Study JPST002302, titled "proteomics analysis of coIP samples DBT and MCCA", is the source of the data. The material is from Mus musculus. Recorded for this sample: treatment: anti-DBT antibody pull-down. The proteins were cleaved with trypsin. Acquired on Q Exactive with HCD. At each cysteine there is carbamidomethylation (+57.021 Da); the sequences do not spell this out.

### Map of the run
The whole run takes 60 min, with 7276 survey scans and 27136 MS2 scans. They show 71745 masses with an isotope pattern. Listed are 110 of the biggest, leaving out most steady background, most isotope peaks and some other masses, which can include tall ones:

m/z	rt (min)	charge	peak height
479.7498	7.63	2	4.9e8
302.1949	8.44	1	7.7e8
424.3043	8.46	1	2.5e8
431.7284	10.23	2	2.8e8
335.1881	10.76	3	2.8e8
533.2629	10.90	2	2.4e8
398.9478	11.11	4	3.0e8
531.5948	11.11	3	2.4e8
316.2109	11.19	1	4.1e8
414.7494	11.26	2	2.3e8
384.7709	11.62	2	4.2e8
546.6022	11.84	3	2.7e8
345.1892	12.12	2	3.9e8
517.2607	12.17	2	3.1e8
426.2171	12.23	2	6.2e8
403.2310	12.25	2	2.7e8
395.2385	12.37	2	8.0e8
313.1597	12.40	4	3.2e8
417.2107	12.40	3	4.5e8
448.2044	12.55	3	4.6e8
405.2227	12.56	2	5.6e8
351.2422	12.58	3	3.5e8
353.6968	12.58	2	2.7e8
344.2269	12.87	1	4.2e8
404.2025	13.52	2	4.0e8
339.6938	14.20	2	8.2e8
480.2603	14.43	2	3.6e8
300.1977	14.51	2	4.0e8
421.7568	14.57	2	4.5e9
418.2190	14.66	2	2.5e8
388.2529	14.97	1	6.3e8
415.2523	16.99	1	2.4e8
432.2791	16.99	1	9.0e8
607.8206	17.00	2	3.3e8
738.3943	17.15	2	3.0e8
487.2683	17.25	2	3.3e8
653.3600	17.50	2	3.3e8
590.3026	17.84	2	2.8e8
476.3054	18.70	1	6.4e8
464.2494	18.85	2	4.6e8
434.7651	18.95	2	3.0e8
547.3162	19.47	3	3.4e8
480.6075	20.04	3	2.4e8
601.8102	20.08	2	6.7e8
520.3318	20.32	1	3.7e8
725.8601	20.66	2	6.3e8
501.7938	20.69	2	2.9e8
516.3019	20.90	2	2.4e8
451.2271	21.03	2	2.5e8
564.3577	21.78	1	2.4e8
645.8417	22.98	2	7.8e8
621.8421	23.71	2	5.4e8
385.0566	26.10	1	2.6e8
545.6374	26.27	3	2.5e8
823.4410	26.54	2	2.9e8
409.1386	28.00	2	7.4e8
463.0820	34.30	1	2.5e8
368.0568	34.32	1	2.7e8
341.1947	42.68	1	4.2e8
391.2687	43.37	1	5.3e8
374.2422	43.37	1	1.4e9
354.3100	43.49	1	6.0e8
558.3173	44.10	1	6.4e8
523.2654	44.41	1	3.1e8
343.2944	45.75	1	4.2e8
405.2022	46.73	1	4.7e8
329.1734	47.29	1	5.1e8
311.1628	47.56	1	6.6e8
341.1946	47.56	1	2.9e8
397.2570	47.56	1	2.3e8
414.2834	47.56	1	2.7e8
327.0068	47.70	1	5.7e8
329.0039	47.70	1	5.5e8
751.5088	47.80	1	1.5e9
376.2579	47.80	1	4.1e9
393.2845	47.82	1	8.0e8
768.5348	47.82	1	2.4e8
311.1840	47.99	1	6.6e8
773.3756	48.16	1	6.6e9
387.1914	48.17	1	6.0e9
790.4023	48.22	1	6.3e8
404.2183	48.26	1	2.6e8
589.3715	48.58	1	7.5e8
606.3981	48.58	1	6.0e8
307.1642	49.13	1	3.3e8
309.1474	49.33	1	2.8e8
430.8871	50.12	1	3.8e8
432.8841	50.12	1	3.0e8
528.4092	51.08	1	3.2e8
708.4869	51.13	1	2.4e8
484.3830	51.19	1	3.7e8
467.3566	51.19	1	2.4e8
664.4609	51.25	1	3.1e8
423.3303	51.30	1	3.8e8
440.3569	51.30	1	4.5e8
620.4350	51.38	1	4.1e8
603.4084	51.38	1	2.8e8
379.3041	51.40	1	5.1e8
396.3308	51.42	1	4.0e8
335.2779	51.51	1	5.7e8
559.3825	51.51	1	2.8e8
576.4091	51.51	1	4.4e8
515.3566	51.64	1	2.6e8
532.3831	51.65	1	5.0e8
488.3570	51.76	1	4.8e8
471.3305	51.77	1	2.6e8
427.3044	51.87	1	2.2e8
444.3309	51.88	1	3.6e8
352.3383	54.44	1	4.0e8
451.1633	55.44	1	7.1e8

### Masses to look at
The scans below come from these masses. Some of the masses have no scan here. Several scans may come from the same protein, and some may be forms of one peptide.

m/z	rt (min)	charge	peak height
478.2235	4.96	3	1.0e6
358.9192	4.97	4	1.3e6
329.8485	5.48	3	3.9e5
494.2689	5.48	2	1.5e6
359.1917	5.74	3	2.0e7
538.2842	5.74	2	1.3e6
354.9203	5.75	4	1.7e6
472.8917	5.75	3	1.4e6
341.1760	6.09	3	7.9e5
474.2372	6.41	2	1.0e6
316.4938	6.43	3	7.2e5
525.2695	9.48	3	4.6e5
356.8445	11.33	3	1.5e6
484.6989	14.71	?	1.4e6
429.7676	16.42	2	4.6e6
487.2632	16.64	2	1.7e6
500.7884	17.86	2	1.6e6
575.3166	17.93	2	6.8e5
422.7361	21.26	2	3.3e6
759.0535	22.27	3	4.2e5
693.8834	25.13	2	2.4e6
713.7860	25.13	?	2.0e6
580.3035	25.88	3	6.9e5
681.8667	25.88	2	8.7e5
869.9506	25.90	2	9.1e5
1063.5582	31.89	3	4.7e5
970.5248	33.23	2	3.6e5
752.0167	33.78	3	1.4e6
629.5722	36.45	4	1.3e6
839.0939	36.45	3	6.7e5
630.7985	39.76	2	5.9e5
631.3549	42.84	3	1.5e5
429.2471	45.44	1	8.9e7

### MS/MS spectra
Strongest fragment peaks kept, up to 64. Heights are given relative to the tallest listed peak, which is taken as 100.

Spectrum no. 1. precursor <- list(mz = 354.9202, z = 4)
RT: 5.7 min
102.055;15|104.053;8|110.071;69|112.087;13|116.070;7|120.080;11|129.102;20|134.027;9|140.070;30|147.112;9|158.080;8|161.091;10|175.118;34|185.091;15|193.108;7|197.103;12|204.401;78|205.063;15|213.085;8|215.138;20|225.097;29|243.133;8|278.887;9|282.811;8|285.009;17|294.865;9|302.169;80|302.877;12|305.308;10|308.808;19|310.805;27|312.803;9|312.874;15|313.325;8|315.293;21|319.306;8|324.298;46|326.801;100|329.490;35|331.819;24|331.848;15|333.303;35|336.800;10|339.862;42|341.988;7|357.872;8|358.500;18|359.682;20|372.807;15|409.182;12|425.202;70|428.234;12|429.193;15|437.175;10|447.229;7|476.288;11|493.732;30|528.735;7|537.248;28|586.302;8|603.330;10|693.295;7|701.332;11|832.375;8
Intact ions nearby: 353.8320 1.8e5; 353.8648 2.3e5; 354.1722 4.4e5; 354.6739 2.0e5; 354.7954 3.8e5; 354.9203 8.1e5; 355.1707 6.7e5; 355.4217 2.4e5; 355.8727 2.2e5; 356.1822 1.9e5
Sequence: IETSHMDGTNRR
Match confidence: confident
Alternatives: n/a
Explained peaks:
102.055 → E immonium
104.053 → M immonium
110.071 → H immonium
112.087 → R-NH3 immonium
175.118 → y1
215.138 → a2
243.133 → b2
302.169 → y5 2+
329.490 → y8 3+
358.500 → y9 3+
359.682 → y6 2+
425.202 → y7 2+
428.234 → y3-NH3
493.732 → y8 2+
528.735 → y9-NH3 2+
537.248 → y9 2+
586.302 → y5-NH3
603.330 → y5
701.332 → y6-NH3
832.375 → y7-NH3

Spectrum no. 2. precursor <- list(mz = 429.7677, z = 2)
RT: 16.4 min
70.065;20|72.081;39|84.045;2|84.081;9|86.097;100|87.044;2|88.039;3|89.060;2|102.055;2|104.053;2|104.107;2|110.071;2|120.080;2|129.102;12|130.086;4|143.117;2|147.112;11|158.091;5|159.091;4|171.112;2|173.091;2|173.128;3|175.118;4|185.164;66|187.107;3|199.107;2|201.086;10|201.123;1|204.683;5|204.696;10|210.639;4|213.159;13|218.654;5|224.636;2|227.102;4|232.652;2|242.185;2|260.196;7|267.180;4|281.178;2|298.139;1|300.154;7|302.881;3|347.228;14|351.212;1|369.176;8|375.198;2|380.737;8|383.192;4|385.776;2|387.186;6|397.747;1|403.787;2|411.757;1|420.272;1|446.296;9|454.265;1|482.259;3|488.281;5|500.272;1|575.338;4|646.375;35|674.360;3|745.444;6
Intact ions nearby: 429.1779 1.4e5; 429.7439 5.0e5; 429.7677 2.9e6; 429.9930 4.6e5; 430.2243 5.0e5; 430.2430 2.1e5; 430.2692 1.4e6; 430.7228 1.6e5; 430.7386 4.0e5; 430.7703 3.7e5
Sequence: LVAEVSLK
Match confidence: confident
Alternatives: n/a
Explained peaks:
72.081 → V immonium
84.045 → E-H2O immonium
84.081 → K-NH3 immonium
86.097 → L/I immonium
102.055 → E immonium
129.102 → y1-H2O
130.086 → y1-NH3
143.117 → internal VA-CO
147.112 → y1
171.112 → internal VA
173.091 → internal AE-CO
173.128 → internal SL-CO
185.164 → a2
187.107 → internal VS
201.086 → internal AE
201.123 → internal SL
213.159 → b2
242.185 → y2-H2O
260.196 → y2
300.154 → internal VAE
347.228 → y3
387.186 → internal AEVS
446.296 → y4
575.338 → y5
646.375 → y6
745.444 → y7

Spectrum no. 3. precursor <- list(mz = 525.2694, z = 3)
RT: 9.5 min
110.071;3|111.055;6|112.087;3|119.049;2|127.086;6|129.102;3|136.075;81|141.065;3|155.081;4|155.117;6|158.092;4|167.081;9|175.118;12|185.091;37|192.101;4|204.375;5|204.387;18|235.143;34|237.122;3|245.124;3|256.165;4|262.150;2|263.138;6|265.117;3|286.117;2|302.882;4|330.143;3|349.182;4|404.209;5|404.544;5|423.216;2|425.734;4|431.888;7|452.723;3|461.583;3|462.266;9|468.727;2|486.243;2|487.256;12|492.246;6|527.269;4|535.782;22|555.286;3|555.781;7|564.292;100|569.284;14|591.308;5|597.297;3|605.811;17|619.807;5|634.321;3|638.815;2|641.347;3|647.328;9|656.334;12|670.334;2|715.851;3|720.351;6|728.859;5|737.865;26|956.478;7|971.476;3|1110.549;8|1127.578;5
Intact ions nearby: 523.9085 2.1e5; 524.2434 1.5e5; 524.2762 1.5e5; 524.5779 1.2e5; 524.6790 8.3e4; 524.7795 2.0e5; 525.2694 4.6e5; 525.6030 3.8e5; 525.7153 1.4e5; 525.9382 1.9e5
Sequence: not identified

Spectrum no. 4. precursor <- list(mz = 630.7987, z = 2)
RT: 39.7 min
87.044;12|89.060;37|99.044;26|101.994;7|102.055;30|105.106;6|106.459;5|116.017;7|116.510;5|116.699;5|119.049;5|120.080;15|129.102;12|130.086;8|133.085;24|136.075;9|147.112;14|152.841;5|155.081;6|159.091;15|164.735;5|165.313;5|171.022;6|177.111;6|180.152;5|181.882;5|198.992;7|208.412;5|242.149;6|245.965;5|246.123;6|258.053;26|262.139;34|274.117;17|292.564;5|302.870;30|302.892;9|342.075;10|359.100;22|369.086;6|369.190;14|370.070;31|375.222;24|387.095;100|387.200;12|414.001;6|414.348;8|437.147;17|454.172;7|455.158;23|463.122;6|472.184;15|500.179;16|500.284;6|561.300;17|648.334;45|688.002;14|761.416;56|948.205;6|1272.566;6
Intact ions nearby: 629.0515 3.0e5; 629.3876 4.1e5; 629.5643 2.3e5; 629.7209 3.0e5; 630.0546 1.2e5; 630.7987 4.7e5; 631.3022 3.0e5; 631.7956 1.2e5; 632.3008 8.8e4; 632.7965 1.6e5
Sequence: CN(-17.03)EIISWLDK
Match confidence: likely
Alternatives: n/a
Explained peaks:
102.055 → E immonium
129.102 → y1-H2O
130.086 → y1-NH3
147.112 → y1
159.091 → W immonium
246.123 → internal SW-CO
258.053 → b2
262.139 → y2
274.117 → internal SW
359.100 → a3
369.086 → b3-H2O
369.190 → internal ISW-H2O
370.070 → b3-NH3
375.222 → y3
387.095 → b3
387.200 → internal ISW
472.184 → a4
500.179 → b4
500.284 → internal IISW
561.300 → y4
648.334 → y5
761.416 → y6

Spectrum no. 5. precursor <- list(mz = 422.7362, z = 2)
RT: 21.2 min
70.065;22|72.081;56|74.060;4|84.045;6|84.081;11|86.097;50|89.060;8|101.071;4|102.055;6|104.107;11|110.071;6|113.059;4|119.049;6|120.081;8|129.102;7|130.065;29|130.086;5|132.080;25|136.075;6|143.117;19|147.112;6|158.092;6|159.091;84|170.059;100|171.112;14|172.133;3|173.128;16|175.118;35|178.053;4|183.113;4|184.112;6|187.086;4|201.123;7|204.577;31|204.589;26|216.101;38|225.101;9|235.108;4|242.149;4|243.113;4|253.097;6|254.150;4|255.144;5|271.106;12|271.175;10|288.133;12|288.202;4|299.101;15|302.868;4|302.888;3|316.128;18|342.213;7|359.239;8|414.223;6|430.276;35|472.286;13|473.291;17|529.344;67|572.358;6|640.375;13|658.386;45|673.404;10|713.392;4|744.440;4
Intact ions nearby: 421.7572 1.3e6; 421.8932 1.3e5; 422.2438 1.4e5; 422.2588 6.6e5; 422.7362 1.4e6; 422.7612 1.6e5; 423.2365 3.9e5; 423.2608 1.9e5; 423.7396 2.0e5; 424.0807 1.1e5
Sequence: WEVAALR
Match confidence: confident
Alternatives: n/a
Explained peaks:
72.081 → V immonium
84.045 → E-H2O immonium
86.097 → L/I immonium
102.055 → E immonium
143.117 → internal VA-CO
158.092 → y1-NH3
159.091 → W immonium
171.112 → internal VA
175.118 → y1
242.149 → internal VAA
271.175 → y2-NH3
288.133 → a2
288.202 → y2
316.128 → b2
342.213 → y3-NH3
359.239 → y3
414.223 → p-NH3 2+
430.276 → y4
529.344 → y5
640.375 → y6-H2O
658.386 → y6

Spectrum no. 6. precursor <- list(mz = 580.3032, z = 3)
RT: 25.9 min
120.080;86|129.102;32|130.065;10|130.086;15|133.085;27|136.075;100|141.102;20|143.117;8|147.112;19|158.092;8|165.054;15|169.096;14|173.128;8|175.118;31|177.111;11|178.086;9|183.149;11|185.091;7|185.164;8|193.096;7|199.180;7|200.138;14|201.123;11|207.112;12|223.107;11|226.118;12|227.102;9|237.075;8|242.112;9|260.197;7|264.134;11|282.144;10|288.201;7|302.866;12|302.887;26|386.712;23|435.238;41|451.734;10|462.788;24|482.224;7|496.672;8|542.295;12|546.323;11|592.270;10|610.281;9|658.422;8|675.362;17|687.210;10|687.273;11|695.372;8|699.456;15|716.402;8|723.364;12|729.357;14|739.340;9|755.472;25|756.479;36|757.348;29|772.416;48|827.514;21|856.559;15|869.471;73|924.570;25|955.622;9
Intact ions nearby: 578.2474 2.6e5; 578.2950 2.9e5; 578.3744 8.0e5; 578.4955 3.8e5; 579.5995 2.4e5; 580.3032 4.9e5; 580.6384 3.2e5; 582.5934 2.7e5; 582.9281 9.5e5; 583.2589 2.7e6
Sequence: QEAPPSFLPPEASQLK
Match confidence: confident
Alternatives: n/a
Explained peaks:
120.080 → F immonium
129.102 → y1-H2O
130.086 → y1-NH3
147.112 → y1
260.197 → y2
264.134 → internal PPS-H2O
282.144 → internal PPS
386.712 → y7 2+
435.238 → y8 2+
482.224 → internal PPEAS
542.295 → internal PPSFL
546.323 → y5
592.270 → b6-H2O
610.281 → b6
675.362 → y6
729.357 → a7
739.340 → b7-H2O
757.348 → b7
772.416 → y7
869.471 → y8

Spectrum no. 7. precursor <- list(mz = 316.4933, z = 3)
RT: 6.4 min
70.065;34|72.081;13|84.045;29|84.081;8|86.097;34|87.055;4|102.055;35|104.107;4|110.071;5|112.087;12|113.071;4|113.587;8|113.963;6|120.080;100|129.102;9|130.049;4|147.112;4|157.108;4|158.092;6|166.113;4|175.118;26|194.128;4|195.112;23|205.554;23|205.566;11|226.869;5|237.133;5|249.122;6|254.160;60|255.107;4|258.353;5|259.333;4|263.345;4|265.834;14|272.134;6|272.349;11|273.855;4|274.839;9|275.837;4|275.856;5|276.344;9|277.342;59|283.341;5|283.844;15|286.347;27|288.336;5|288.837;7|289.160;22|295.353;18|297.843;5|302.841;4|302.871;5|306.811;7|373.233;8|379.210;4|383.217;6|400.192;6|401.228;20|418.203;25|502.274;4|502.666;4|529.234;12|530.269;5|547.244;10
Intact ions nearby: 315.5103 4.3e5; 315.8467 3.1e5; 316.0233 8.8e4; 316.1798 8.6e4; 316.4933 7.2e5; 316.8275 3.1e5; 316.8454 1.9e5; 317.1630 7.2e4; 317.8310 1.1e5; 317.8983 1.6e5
Sequence: RPFEENR
Match confidence: confident
Alternatives: n/a
Explained peaks:
70.065 → P immonium
84.045 → E-H2O immonium
87.055 → N immonium
102.055 → E immonium
112.087 → R-NH3 immonium
120.080 → F immonium
157.108 → y1-H2O
158.092 → y1-NH3
175.118 → y1
237.133 → b2-NH3
254.160 → b2
272.134 → y2-NH3
289.160 → y2
373.233 → a3
383.217 → b3-H2O
400.192 → y3-H2O
401.228 → b3
418.203 → y3
502.274 → a4
529.234 → y4-H2O
530.269 → b4
547.244 → y4

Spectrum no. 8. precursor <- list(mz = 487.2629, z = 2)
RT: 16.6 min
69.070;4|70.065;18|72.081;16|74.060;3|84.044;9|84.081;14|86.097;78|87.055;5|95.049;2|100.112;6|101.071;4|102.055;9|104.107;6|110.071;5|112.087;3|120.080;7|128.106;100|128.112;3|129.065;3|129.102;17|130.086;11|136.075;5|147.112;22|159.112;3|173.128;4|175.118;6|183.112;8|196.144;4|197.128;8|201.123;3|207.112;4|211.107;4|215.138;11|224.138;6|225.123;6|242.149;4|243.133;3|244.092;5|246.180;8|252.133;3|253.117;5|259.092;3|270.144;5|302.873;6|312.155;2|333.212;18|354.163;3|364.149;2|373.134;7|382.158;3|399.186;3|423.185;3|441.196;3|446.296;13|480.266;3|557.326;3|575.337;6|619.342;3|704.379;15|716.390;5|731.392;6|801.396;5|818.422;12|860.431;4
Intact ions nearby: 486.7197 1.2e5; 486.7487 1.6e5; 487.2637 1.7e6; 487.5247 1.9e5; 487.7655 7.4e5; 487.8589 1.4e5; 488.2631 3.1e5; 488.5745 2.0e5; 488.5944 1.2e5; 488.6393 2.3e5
Sequence: (+42.01)-INEEISVK
Match confidence: likely
Alternatives: n/a
Explained peaks:
72.081 → V immonium
84.044 → E-H2O immonium
84.081 → K-NH3 immonium
86.097 → L/I immonium
87.055 → N immonium
102.055 → E immonium
128.106 → a1
129.102 → y1-H2O
130.086 → y1-NH3
147.112 → y1
173.128 → internal IS-CO
183.112 → internal IS-H2O
201.123 → internal IS
215.138 → y4-NH3 2+
225.123 → internal EI-H2O
242.149 → a2
243.133 → internal EI
244.092 → internal NE
246.180 → y2
252.133 → b2-H2O
253.117 → b2-NH3
259.092 → internal EE
270.144 → b2
333.212 → y3
373.134 → internal NEE
382.158 → b3-NH3
399.186 → b3
446.296 → y4
557.326 → y5-H2O
575.337 → y5
704.379 → y6
801.396 → y7-NH3
818.422 → y7

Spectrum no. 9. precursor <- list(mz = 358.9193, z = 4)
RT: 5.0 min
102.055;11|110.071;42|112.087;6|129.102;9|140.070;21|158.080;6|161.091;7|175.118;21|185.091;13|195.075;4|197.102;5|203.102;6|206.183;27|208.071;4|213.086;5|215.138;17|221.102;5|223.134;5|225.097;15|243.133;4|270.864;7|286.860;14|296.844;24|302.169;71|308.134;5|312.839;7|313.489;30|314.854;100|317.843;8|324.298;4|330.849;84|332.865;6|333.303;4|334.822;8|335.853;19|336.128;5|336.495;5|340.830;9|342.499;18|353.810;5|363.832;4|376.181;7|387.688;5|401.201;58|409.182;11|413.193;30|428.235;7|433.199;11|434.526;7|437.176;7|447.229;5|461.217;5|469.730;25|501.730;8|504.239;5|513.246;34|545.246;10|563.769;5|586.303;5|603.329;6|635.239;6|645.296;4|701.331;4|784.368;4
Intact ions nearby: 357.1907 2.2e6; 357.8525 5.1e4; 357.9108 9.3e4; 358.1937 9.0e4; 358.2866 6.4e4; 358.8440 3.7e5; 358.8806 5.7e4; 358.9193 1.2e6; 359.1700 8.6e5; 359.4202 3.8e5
Compared with scan 1, the neutral mass is about 16.00 Da heavier. The peaks in common include that scan's b2, y1, y5 and y5 2+. Shifted by that mass, divided by the ion's charge: that scan's y7 2+ to 433.199, y8 2+ to 501.730, y8 3+ to 334.822, y9 2+ to 545.246, y9 3+ to 363.832.
Sequence: IETSHM(+15.99)DGTNRR
Match confidence: confident
Alternatives: n/a
Explained peaks:
102.055 → E immonium
110.071 → H immonium
112.087 → R-NH3 immonium
175.118 → y1
215.138 → a2
223.134 → y3 2+
243.133 → b2
302.169 → y5 2+
334.822 → y8 3+
363.832 → y9 3+
401.201 → y7-CH4SO 2+
428.235 → y3-NH3
433.199 → y7 2+
469.730 → y8-CH4SO 2+
501.730 → y8 2+
513.246 → y9-CH4SO 2+
545.246 → y9 2+
586.303 → y5-NH3
603.329 → y5
701.331 → y6-NH3

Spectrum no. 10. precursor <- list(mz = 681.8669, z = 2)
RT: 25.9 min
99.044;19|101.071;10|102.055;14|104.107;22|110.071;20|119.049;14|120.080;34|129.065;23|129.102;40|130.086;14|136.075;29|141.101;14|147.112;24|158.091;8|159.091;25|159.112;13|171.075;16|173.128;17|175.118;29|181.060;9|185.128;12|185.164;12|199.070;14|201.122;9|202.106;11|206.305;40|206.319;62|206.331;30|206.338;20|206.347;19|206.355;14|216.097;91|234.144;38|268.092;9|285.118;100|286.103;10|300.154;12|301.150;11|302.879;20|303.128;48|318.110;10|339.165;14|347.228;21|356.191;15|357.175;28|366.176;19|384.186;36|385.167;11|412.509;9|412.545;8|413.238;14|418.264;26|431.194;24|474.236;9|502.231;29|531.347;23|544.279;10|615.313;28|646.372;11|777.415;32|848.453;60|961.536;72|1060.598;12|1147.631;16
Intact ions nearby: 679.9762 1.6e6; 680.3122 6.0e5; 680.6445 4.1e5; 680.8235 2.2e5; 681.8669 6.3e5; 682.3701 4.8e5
Sequence: TNSVIAMDLAISK
Match confidence: confident
Alternatives: n/a
Explained peaks:
129.102 → y1-H2O
130.086 → y1-NH3
147.112 → y1
173.128 → internal IS-CO
185.128 → internal IA
199.070 → b2-NH3
201.122 → internal IS
216.097 → b2
234.144 → y2
285.118 → b3-H2O
286.103 → b3-NH3
300.154 → internal DLA
301.150 → internal NSV
303.128 → b3
318.110 → internal AMD
347.228 → y3
384.186 → b4-H2O
385.167 → b4-NH3
413.238 → internal DLAI
418.264 → y4
431.194 → internal IAMD
531.347 → y5
646.372 → y6
777.415 → y7
848.453 → y8
961.536 → y9
1060.598 → y10
1147.631 → y11

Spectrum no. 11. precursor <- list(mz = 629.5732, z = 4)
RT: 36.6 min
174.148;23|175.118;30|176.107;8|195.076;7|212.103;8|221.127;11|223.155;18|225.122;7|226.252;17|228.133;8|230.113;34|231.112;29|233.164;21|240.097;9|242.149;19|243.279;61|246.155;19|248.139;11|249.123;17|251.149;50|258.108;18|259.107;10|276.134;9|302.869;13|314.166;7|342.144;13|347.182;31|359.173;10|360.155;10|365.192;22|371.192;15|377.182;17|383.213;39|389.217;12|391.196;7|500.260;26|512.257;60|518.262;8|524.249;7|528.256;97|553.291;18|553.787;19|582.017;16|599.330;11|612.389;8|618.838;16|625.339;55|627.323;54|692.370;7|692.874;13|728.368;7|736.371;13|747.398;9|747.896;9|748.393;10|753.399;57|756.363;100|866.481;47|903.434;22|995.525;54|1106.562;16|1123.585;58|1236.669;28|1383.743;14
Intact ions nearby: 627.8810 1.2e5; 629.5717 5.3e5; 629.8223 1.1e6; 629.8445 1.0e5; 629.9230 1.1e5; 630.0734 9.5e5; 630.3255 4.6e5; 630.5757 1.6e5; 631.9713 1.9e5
Sequence: HLNYVEFTQFLQELQLEHAR
Match confidence: confident
Alternatives: n/a
Explained peaks:
175.118 → y1
212.103 → internal TQ-H2O
221.127 → internal FT-CO
223.155 → a2
228.133 → internal LN
230.113 → internal TQ
231.112 → internal FT-H2O
240.097 → internal QE-H2O
242.149 → internal LQ
246.155 → y2
248.139 → internal QF-CO
249.123 → internal FT
251.149 → b2
258.108 → internal QE
276.134 → internal QF
314.166 → b5 2+
347.182 → b3-H2O
365.192 → b3
371.192 → internal LQE
377.182 → internal NYV
383.213 → y3
389.217 → internal QFL
391.196 → internal LNY
500.260 → a4
512.257 → y4
518.262 → internal FLQE
524.249 → internal FTQF
528.256 → b4
553.291 → y9-H2O 2+
553.787 → y9-NH3 2+
599.330 → a5
618.838 → y10 2+
625.339 → y5
627.323 → b5
692.370 → y11 2+
728.368 → a6
736.371 → y6-NH3
747.398 → y12-H2O 2+
747.896 → y12-H2O 2+ iso1
748.393 → y12-H2O 2+ iso2
753.399 → y6
756.363 → b6
866.481 → y7
903.434 → b7
995.525 → y8
1106.562 → y9-NH3
1123.585 → y9
1236.669 → y10
1383.743 → y11

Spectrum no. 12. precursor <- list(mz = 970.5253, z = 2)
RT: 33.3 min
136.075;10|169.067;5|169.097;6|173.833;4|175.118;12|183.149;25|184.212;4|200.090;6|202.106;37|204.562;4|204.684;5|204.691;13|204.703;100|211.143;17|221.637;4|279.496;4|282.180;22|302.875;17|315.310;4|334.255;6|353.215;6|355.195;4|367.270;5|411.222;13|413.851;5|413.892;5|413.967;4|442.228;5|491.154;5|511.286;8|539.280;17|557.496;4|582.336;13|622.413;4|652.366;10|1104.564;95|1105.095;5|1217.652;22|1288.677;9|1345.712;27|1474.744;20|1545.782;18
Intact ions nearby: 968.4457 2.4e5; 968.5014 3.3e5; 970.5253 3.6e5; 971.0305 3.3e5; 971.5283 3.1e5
Sequence: IAPLAEGALPYNLAELQ(+0.98)R
Match confidence: possible
Alternatives: IAPLAEGALPYN(+0.98)LAELQR [unlikely]
The fragments leave the site open.
Explained peaks (best match):
136.075 → Y immonium
169.097 → internal AP
175.118 → y1
183.149 → internal PL-CO
211.143 → internal PL
282.180 → b3
353.215 → internal APLA
411.222 → internal PLAE
539.280 → internal PLAEGA
652.366 → b7
1104.564 → y9
1217.652 → y10
1288.677 → y11
1345.712 → y12
1474.744 → y13
1545.782 → y14

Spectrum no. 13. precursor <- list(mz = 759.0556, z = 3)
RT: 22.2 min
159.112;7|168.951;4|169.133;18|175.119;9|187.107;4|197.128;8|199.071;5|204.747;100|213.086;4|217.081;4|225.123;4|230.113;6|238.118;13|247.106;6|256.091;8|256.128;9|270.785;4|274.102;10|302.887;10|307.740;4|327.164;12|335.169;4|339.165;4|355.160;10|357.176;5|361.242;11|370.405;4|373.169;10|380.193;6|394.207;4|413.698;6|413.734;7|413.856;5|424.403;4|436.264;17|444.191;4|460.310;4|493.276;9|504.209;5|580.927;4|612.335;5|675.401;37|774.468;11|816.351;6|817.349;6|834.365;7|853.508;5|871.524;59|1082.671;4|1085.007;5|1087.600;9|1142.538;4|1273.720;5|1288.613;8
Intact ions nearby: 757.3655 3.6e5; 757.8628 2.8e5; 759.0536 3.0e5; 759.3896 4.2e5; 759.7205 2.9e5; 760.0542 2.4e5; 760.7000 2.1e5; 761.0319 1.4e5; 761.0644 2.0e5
Sequence: (+43.01)-DVVM(+15.99)TQTPASVSEPVGGTVTIK
Match confidence: unlikely
Alternatives: n/a
Explained peaks:
230.113 → a2
238.118 → internal PAS-H2O
256.128 → internal PAS
327.164 → internal QTP
339.165 → b3-H2O
357.176 → b3
361.242 → y3
436.264 → y9 2+
460.310 → y4
504.209 → b4
675.401 → y7
774.468 → y8
816.351 → b7-H2O
817.349 → b7-NH3
834.365 → b7
853.508 → y9-H2O
871.524 → y9
1087.600 → y11

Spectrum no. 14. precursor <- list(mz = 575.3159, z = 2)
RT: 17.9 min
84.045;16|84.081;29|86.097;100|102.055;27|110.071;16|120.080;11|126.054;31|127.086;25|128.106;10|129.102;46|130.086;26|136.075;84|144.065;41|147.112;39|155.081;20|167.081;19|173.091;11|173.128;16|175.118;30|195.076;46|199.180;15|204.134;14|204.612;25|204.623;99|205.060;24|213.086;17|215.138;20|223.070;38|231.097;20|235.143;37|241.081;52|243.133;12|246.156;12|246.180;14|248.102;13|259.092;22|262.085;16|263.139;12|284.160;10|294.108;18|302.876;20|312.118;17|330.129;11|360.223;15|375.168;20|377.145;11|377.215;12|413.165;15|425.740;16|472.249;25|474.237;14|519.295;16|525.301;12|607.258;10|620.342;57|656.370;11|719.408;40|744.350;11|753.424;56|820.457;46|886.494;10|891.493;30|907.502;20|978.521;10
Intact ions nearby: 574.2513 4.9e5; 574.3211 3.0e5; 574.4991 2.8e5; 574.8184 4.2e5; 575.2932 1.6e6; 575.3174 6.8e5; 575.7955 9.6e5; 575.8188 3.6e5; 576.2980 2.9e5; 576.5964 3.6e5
Sequence: LEGPPALPEAR
Match confidence: confident
Alternatives: n/a
Explained peaks:
84.045 → E-H2O immonium
86.097 → L/I immonium
102.055 → E immonium
175.118 → y1
215.138 → a2
243.133 → b2
246.156 → y2
377.215 → y7 2+
425.740 → y8 2+
472.249 → y4
656.370 → y6
753.424 → y7
907.502 → y9

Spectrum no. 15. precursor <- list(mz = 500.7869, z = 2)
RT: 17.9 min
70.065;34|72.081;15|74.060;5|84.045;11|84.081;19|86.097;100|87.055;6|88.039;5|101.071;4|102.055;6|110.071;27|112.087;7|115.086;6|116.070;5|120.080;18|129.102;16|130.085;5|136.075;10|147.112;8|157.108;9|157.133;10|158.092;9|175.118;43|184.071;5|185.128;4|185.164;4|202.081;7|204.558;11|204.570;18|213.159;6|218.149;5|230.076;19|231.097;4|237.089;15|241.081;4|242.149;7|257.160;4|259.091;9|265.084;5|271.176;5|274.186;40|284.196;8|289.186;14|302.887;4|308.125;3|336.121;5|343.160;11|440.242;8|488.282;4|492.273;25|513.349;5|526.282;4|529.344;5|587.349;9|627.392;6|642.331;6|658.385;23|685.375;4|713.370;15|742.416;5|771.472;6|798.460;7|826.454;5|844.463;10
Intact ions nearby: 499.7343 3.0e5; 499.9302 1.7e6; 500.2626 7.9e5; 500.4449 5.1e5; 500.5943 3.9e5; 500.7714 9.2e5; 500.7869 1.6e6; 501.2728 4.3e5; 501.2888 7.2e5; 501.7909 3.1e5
Against scan 5, the neutral mass is about 156.10 Da heavier. Recurring here: scan 5's y1, y5 and y6.
Sequence: RWEVAALR
Match confidence: confident
Alternatives: n/a
Explained peaks:
72.081 → V immonium
84.045 → E-H2O immonium
86.097 → L/I immonium
102.055 → E immonium
112.087 → R-NH3 immonium
157.108 → y1-H2O
158.092 → y1-NH3
175.118 → y1
242.149 → internal VAA
271.176 → y2-NH3
492.273 → p-NH3 2+
529.344 → y5
642.331 → b5
658.385 → y6
685.375 → a6
713.370 → b6
798.460 → a7
826.454 → b7
844.463 → y7

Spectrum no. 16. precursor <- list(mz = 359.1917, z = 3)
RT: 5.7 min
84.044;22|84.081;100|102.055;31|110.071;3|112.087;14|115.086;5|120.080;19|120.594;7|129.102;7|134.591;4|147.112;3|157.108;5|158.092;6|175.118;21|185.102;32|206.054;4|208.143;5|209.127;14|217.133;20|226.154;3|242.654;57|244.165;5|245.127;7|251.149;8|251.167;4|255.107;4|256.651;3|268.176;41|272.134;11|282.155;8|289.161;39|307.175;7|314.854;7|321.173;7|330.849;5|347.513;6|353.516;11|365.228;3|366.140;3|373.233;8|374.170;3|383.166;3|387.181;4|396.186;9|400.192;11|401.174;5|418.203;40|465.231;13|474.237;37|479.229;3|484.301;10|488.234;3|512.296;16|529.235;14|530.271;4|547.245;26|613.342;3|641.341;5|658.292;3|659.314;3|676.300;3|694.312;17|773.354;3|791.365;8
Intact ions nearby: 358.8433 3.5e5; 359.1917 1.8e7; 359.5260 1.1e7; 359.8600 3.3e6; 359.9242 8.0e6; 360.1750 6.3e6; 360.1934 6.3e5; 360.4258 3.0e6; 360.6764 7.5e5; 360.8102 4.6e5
Against scan 7, the neutral mass is about 128.10 Da heavier. Shared peaks include that scan's y1, y2, y3 and y4.
Sequence: KRPFEENR
Match confidence: confident
Alternatives: n/a
Explained peaks:
84.044 → E-H2O immonium
84.081 → K-NH3 immonium
102.055 → E immonium
112.087 → R-NH3 immonium
120.080 → F immonium
134.591 → b2-NH3 2+
157.108 → y1-H2O
158.092 → y1-NH3
175.118 → y1
217.133 → internal PF-CO
245.127 → internal PF
256.651 → b4-NH3 2+
268.176 → b2-NH3
272.134 → y2-NH3
289.161 → y2
321.173 → b5-NH3 2+
353.516 → p-NH3 3+
365.228 → b3-NH3
374.170 → internal PFE
387.181 → y6-H2O 2+
396.186 → y6 2+
400.192 → y3-H2O
401.174 → y3-NH3
418.203 → y3
465.231 → y7-H2O 2+
474.237 → y7 2+
512.296 → b4-NH3
529.235 → y4-H2O
530.271 → internal RPFE
547.245 → y4
641.341 → b5-NH3
676.300 → y5-H2O
694.312 → y5
773.354 → y6-H2O
791.365 → y6

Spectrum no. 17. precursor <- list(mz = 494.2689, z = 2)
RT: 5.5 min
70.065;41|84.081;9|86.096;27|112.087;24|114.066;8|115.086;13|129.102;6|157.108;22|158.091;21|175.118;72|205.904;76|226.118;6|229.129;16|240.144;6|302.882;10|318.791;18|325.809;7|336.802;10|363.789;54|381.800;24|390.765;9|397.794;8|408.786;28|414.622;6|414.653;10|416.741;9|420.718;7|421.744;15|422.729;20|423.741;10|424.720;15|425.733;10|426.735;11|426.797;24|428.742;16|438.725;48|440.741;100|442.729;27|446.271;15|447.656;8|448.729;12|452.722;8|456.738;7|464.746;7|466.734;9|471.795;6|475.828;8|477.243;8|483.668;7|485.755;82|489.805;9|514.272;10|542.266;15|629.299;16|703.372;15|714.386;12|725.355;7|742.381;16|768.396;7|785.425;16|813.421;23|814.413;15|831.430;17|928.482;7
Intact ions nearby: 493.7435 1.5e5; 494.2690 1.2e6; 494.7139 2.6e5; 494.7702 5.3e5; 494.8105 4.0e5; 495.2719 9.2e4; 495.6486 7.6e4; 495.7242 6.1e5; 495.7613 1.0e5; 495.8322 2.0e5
Sequence: RQQESLAR
Match confidence: confident
Alternatives: n/a
Explained peaks:
86.096 → L/I immonium
112.087 → R-NH3 immonium
157.108 → y1-H2O
158.091 → y1-NH3
175.118 → y1
229.129 → y2-NH3
446.271 → y4
485.755 → p-NH3 2+
514.272 → a4
542.266 → b4
629.299 → b5
703.372 → y6
714.386 → a6
725.355 → b6-NH3
742.381 → b6
785.425 → a7
813.421 → b7
831.430 → y7

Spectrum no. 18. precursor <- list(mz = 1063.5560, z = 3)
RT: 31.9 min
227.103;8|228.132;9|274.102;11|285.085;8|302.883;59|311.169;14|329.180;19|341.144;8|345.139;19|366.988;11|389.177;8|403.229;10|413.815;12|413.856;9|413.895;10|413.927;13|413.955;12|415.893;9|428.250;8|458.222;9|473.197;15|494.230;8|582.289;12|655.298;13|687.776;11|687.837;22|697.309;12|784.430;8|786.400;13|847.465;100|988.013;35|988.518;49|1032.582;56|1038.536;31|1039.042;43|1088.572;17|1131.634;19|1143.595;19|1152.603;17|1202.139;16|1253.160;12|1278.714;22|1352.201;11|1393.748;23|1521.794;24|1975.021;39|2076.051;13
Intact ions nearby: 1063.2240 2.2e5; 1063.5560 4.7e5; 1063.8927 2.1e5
Sequence: IVSGEAQTVQ(+0.98)VTPENLQDFVGKPVFTVER
Match confidence: possible
Alternatives: IVSGEAQTVQVTPENLQDFVGKPVFTVER via the M+1 peak [unlikely]
Deamidation and a 13C precursor both add about 1 Da.
Explained peaks (best match):
227.103 → internal PE
228.132 → internal NL
274.102 → internal SGE
311.169 → internal QTV-H2O
329.180 → internal QTV
341.144 → internal PEN
345.139 → internal SGEA
403.229 → y3
458.222 → internal QTVQ(+0.98)
582.289 → internal PENLQ
697.309 → internal PENLQD
786.400 → b8
847.465 → y7
988.013 → y17 2+
988.518 → y17 2+ iso1
1032.582 → y9
1038.536 → y18 2+
1039.042 → y18 2+ iso1
1131.634 → y10
1143.595 → y20-H2O 2+
1152.603 → y20 2+
1202.139 → y21 2+
1278.714 → y11
1352.201 → y24 2+
1393.748 → y12
1521.794 → y13
1975.021 → y17
2076.051 → y18

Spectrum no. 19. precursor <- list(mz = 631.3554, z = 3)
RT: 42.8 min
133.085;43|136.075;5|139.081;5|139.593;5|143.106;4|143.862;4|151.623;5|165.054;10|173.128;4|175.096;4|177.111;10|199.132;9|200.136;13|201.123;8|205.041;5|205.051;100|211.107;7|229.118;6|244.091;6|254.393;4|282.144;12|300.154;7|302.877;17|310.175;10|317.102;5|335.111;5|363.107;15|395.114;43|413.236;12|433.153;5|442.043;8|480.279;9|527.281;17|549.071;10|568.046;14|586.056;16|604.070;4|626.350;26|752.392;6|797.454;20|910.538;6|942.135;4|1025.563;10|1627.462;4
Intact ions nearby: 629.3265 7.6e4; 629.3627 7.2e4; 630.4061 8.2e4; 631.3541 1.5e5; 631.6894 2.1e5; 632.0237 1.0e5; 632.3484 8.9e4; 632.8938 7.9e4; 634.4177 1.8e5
Sequence: (+42.01)-VSALNVLQDLGLFGLYK
Match confidence: probable
Alternatives: n/a
Explained peaks:
136.075 → Y immonium
201.123 → a2
211.107 → b2-H2O
229.118 → b2
282.144 → b3-H2O
300.154 → b3
310.175 → y2
413.236 → b4
480.279 → y4
527.281 → b5
626.350 → b6
797.454 → y7
910.538 → y8
1025.563 → y9

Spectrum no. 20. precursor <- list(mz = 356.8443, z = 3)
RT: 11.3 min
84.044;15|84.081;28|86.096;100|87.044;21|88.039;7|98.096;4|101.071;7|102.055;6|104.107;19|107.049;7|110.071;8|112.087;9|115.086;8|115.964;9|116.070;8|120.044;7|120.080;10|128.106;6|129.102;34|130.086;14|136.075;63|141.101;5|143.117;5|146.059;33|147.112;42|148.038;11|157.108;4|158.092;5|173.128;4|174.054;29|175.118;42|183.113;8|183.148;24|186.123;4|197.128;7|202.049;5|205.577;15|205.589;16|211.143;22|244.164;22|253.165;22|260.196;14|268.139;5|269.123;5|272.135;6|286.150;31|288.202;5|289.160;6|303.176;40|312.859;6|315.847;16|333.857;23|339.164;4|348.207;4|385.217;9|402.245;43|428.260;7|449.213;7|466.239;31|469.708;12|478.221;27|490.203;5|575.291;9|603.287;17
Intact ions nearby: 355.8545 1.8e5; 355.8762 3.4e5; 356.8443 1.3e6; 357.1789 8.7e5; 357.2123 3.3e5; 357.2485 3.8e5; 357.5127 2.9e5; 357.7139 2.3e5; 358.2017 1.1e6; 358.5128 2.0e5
Sequence: IRDW(+31.99)YQR
Match confidence: probable
Alternatives: n/a
Explained peaks:
84.044 → Q-NH3 immonium
86.096 → L/I immonium
88.039 → D immonium
101.071 → Q immonium
112.087 → R-NH3 immonium
136.075 → Y immonium
157.108 → y1-H2O
158.092 → y1-NH3
175.118 → y1
253.165 → b2-NH3
286.150 → y2-NH3
303.176 → y2
385.217 → b3
449.213 → y3-NH3
466.239 → y3
469.708 → y6-NH3 2+
478.221 → y6 2+
490.203 → internal RDW(+31.99)
575.291 → a4
603.287 → b4

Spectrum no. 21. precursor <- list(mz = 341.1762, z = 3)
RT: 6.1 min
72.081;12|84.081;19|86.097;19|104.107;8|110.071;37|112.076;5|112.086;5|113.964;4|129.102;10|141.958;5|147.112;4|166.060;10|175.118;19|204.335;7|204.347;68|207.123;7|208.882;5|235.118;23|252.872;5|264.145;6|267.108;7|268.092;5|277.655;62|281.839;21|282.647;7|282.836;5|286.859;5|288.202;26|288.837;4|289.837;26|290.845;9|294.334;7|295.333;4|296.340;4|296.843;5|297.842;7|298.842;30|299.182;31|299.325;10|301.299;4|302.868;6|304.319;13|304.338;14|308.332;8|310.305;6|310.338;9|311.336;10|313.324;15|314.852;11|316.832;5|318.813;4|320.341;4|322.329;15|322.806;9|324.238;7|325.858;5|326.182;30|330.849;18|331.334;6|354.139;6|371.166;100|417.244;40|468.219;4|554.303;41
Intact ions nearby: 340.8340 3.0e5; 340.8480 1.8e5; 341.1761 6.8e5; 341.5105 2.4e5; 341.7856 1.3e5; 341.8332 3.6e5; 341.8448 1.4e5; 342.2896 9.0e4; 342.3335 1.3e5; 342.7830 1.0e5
Sequence: (+42.01)-RGDPHELR
Match confidence: probable
Alternatives: n/a
Explained peaks:
86.097 → L/I immonium
110.071 → H immonium
112.086 → R-NH3 immonium
175.118 → y1
207.123 → internal PH-CO
235.118 → internal PH
267.108 → internal HE
277.655 → y4 2+
288.202 → y2
326.182 → y5 2+
354.139 → b3-NH3
371.166 → b3
417.244 → y3
468.219 → b4
554.303 → y4

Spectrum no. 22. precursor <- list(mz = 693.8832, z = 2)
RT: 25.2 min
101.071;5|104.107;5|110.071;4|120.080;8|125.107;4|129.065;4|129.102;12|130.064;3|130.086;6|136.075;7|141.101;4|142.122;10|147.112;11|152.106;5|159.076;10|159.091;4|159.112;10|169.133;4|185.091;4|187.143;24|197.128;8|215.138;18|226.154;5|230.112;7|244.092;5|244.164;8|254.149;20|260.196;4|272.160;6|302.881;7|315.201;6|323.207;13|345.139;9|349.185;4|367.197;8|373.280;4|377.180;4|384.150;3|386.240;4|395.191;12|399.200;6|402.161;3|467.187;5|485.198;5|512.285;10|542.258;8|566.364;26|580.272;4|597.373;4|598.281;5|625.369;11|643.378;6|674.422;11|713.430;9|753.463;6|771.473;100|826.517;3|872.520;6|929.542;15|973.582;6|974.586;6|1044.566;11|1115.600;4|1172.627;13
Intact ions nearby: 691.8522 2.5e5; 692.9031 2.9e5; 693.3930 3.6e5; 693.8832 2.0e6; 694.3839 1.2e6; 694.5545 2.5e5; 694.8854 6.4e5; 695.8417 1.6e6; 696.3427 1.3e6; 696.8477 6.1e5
Sequence: LTGADGTPPGFLLK
Match confidence: confident
Alternatives: n/a
Explained peaks:
101.071 → internal GA-CO
120.080 → F immonium
129.065 → internal GA
129.102 → y1-H2O
130.086 → y1-NH3
147.112 → y1
159.076 → internal TG
187.143 → a2
197.128 → b2-H2O
215.138 → b2
230.112 → internal TGA
244.092 → internal GAD
244.164 → a3
254.149 → b3-H2O
260.196 → y2
272.160 → b3
345.139 → internal TGAD
373.280 → y3
386.240 → y7 2+
399.200 → internal PPGF
512.285 → internal PPGFL
598.281 → b7-H2O
625.369 → internal PPGFLL
674.422 → y6
771.473 → y7
872.520 → y8
929.542 → y9
1044.566 → y10
1115.600 → y11
1172.627 → y12

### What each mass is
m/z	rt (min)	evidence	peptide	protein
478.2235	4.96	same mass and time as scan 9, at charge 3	IETSHM(+15.99)DGTNRR	Nid1
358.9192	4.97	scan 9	IETSHM(+15.99)DGTNRR	Nid1
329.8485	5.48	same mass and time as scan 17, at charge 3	RQQESLAR	Bckdha
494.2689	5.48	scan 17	RQQESLAR	Bckdha
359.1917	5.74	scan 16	KRPFEENR	Hnrnpul1
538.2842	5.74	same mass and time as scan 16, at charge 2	KRPFEENR	Hnrnpul1
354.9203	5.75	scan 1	IETSHMDGTNRR	Nid1
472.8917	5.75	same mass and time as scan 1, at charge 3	IETSHMDGTNRR	Nid1
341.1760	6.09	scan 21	(+42.01)-RGDPHELR	Slc25a12
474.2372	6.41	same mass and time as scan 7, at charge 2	RPFEENR	Hnrnpul1
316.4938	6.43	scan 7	RPFEENR	Hnrnpul1
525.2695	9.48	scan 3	unknown	-
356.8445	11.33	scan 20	IRDW(+31.99)YQR	KRT14 of Homo sapiens (or a close relative), a contaminant
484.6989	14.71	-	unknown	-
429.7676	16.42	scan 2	LVAEVSLK	Tgm2
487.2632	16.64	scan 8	(+42.01)-INEEISVK (uncertain)	Hnrnpul1, if the peptide is right
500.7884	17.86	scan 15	RWEVAALR	Uqcrc2
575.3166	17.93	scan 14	LEGPPALPEAR	Ptcd1
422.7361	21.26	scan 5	WEVAALR	Uqcrc2
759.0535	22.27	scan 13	(+43.01)-DVVM(+15.99)TQTPASVSEPVGGTVTIK (only a guess)	-
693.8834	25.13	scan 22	LTGADGTPPGFLLK	Slc25a11
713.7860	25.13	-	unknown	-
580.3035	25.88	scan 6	QEAPPSFLPPEASQLK	Hnrnpul1
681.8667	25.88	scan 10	TNSVIAMDLAISK	Nid1
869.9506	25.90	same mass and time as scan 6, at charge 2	QEAPPSFLPPEASQLK	Hnrnpul1
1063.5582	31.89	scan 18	IVSGEAQTVQ(+0.98)VTPENLQDFVGKPVFTVER (uncertain)	Lonp1, if the peptide is right
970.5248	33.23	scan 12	IAPLAEGALPYNLAELQ(+0.98)R (site uncertain)	Slc25a12
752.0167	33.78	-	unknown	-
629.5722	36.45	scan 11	HLNYVEFTQFLQELQLEHAR	Slc25a12
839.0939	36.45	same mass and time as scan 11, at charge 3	HLNYVEFTQFLQELQLEHAR	Slc25a12
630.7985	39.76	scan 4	CN(-17.03)EIISWLDK (uncertain)	Hspa8, if the peptide is right
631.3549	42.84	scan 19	(+42.01)-VSALNVLQDLGLFGLYK	Slc25a12
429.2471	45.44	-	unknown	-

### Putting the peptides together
- Scans 1, 9 and 10: 2 peptides of Nidogen-1 (Nid1, P10493). These scans cover residues 1088-1099 and 1168-1180 of its 1245 residues.
- Scans 5 and 15: 2 peptides of Cytochrome b-c1 complex subunit 2, mitochondrial (Uqcrc2, Q9DB77). These scans cover residues 148-155 of its 453 residues.
- Scans 6, 7 and 16: 3 peptides of Heterogeneous nuclear ribonucleoprotein U-like protein 1 (Hnrnpul1, Q8VDM6). These scans cover residues 148-163 and 173-180 of its 859 residues. Scan 8 may belong here too.
- Scans 11, 12, 19 and 21: 4 peptides of Electrogenic aspartate/glutamate antiporter SLC25A12, mitochondrial (Slc25a12, Q8BH59). These scans cover residues 10-17, 144-163, 292-309 and 466-482 of its 677 residues.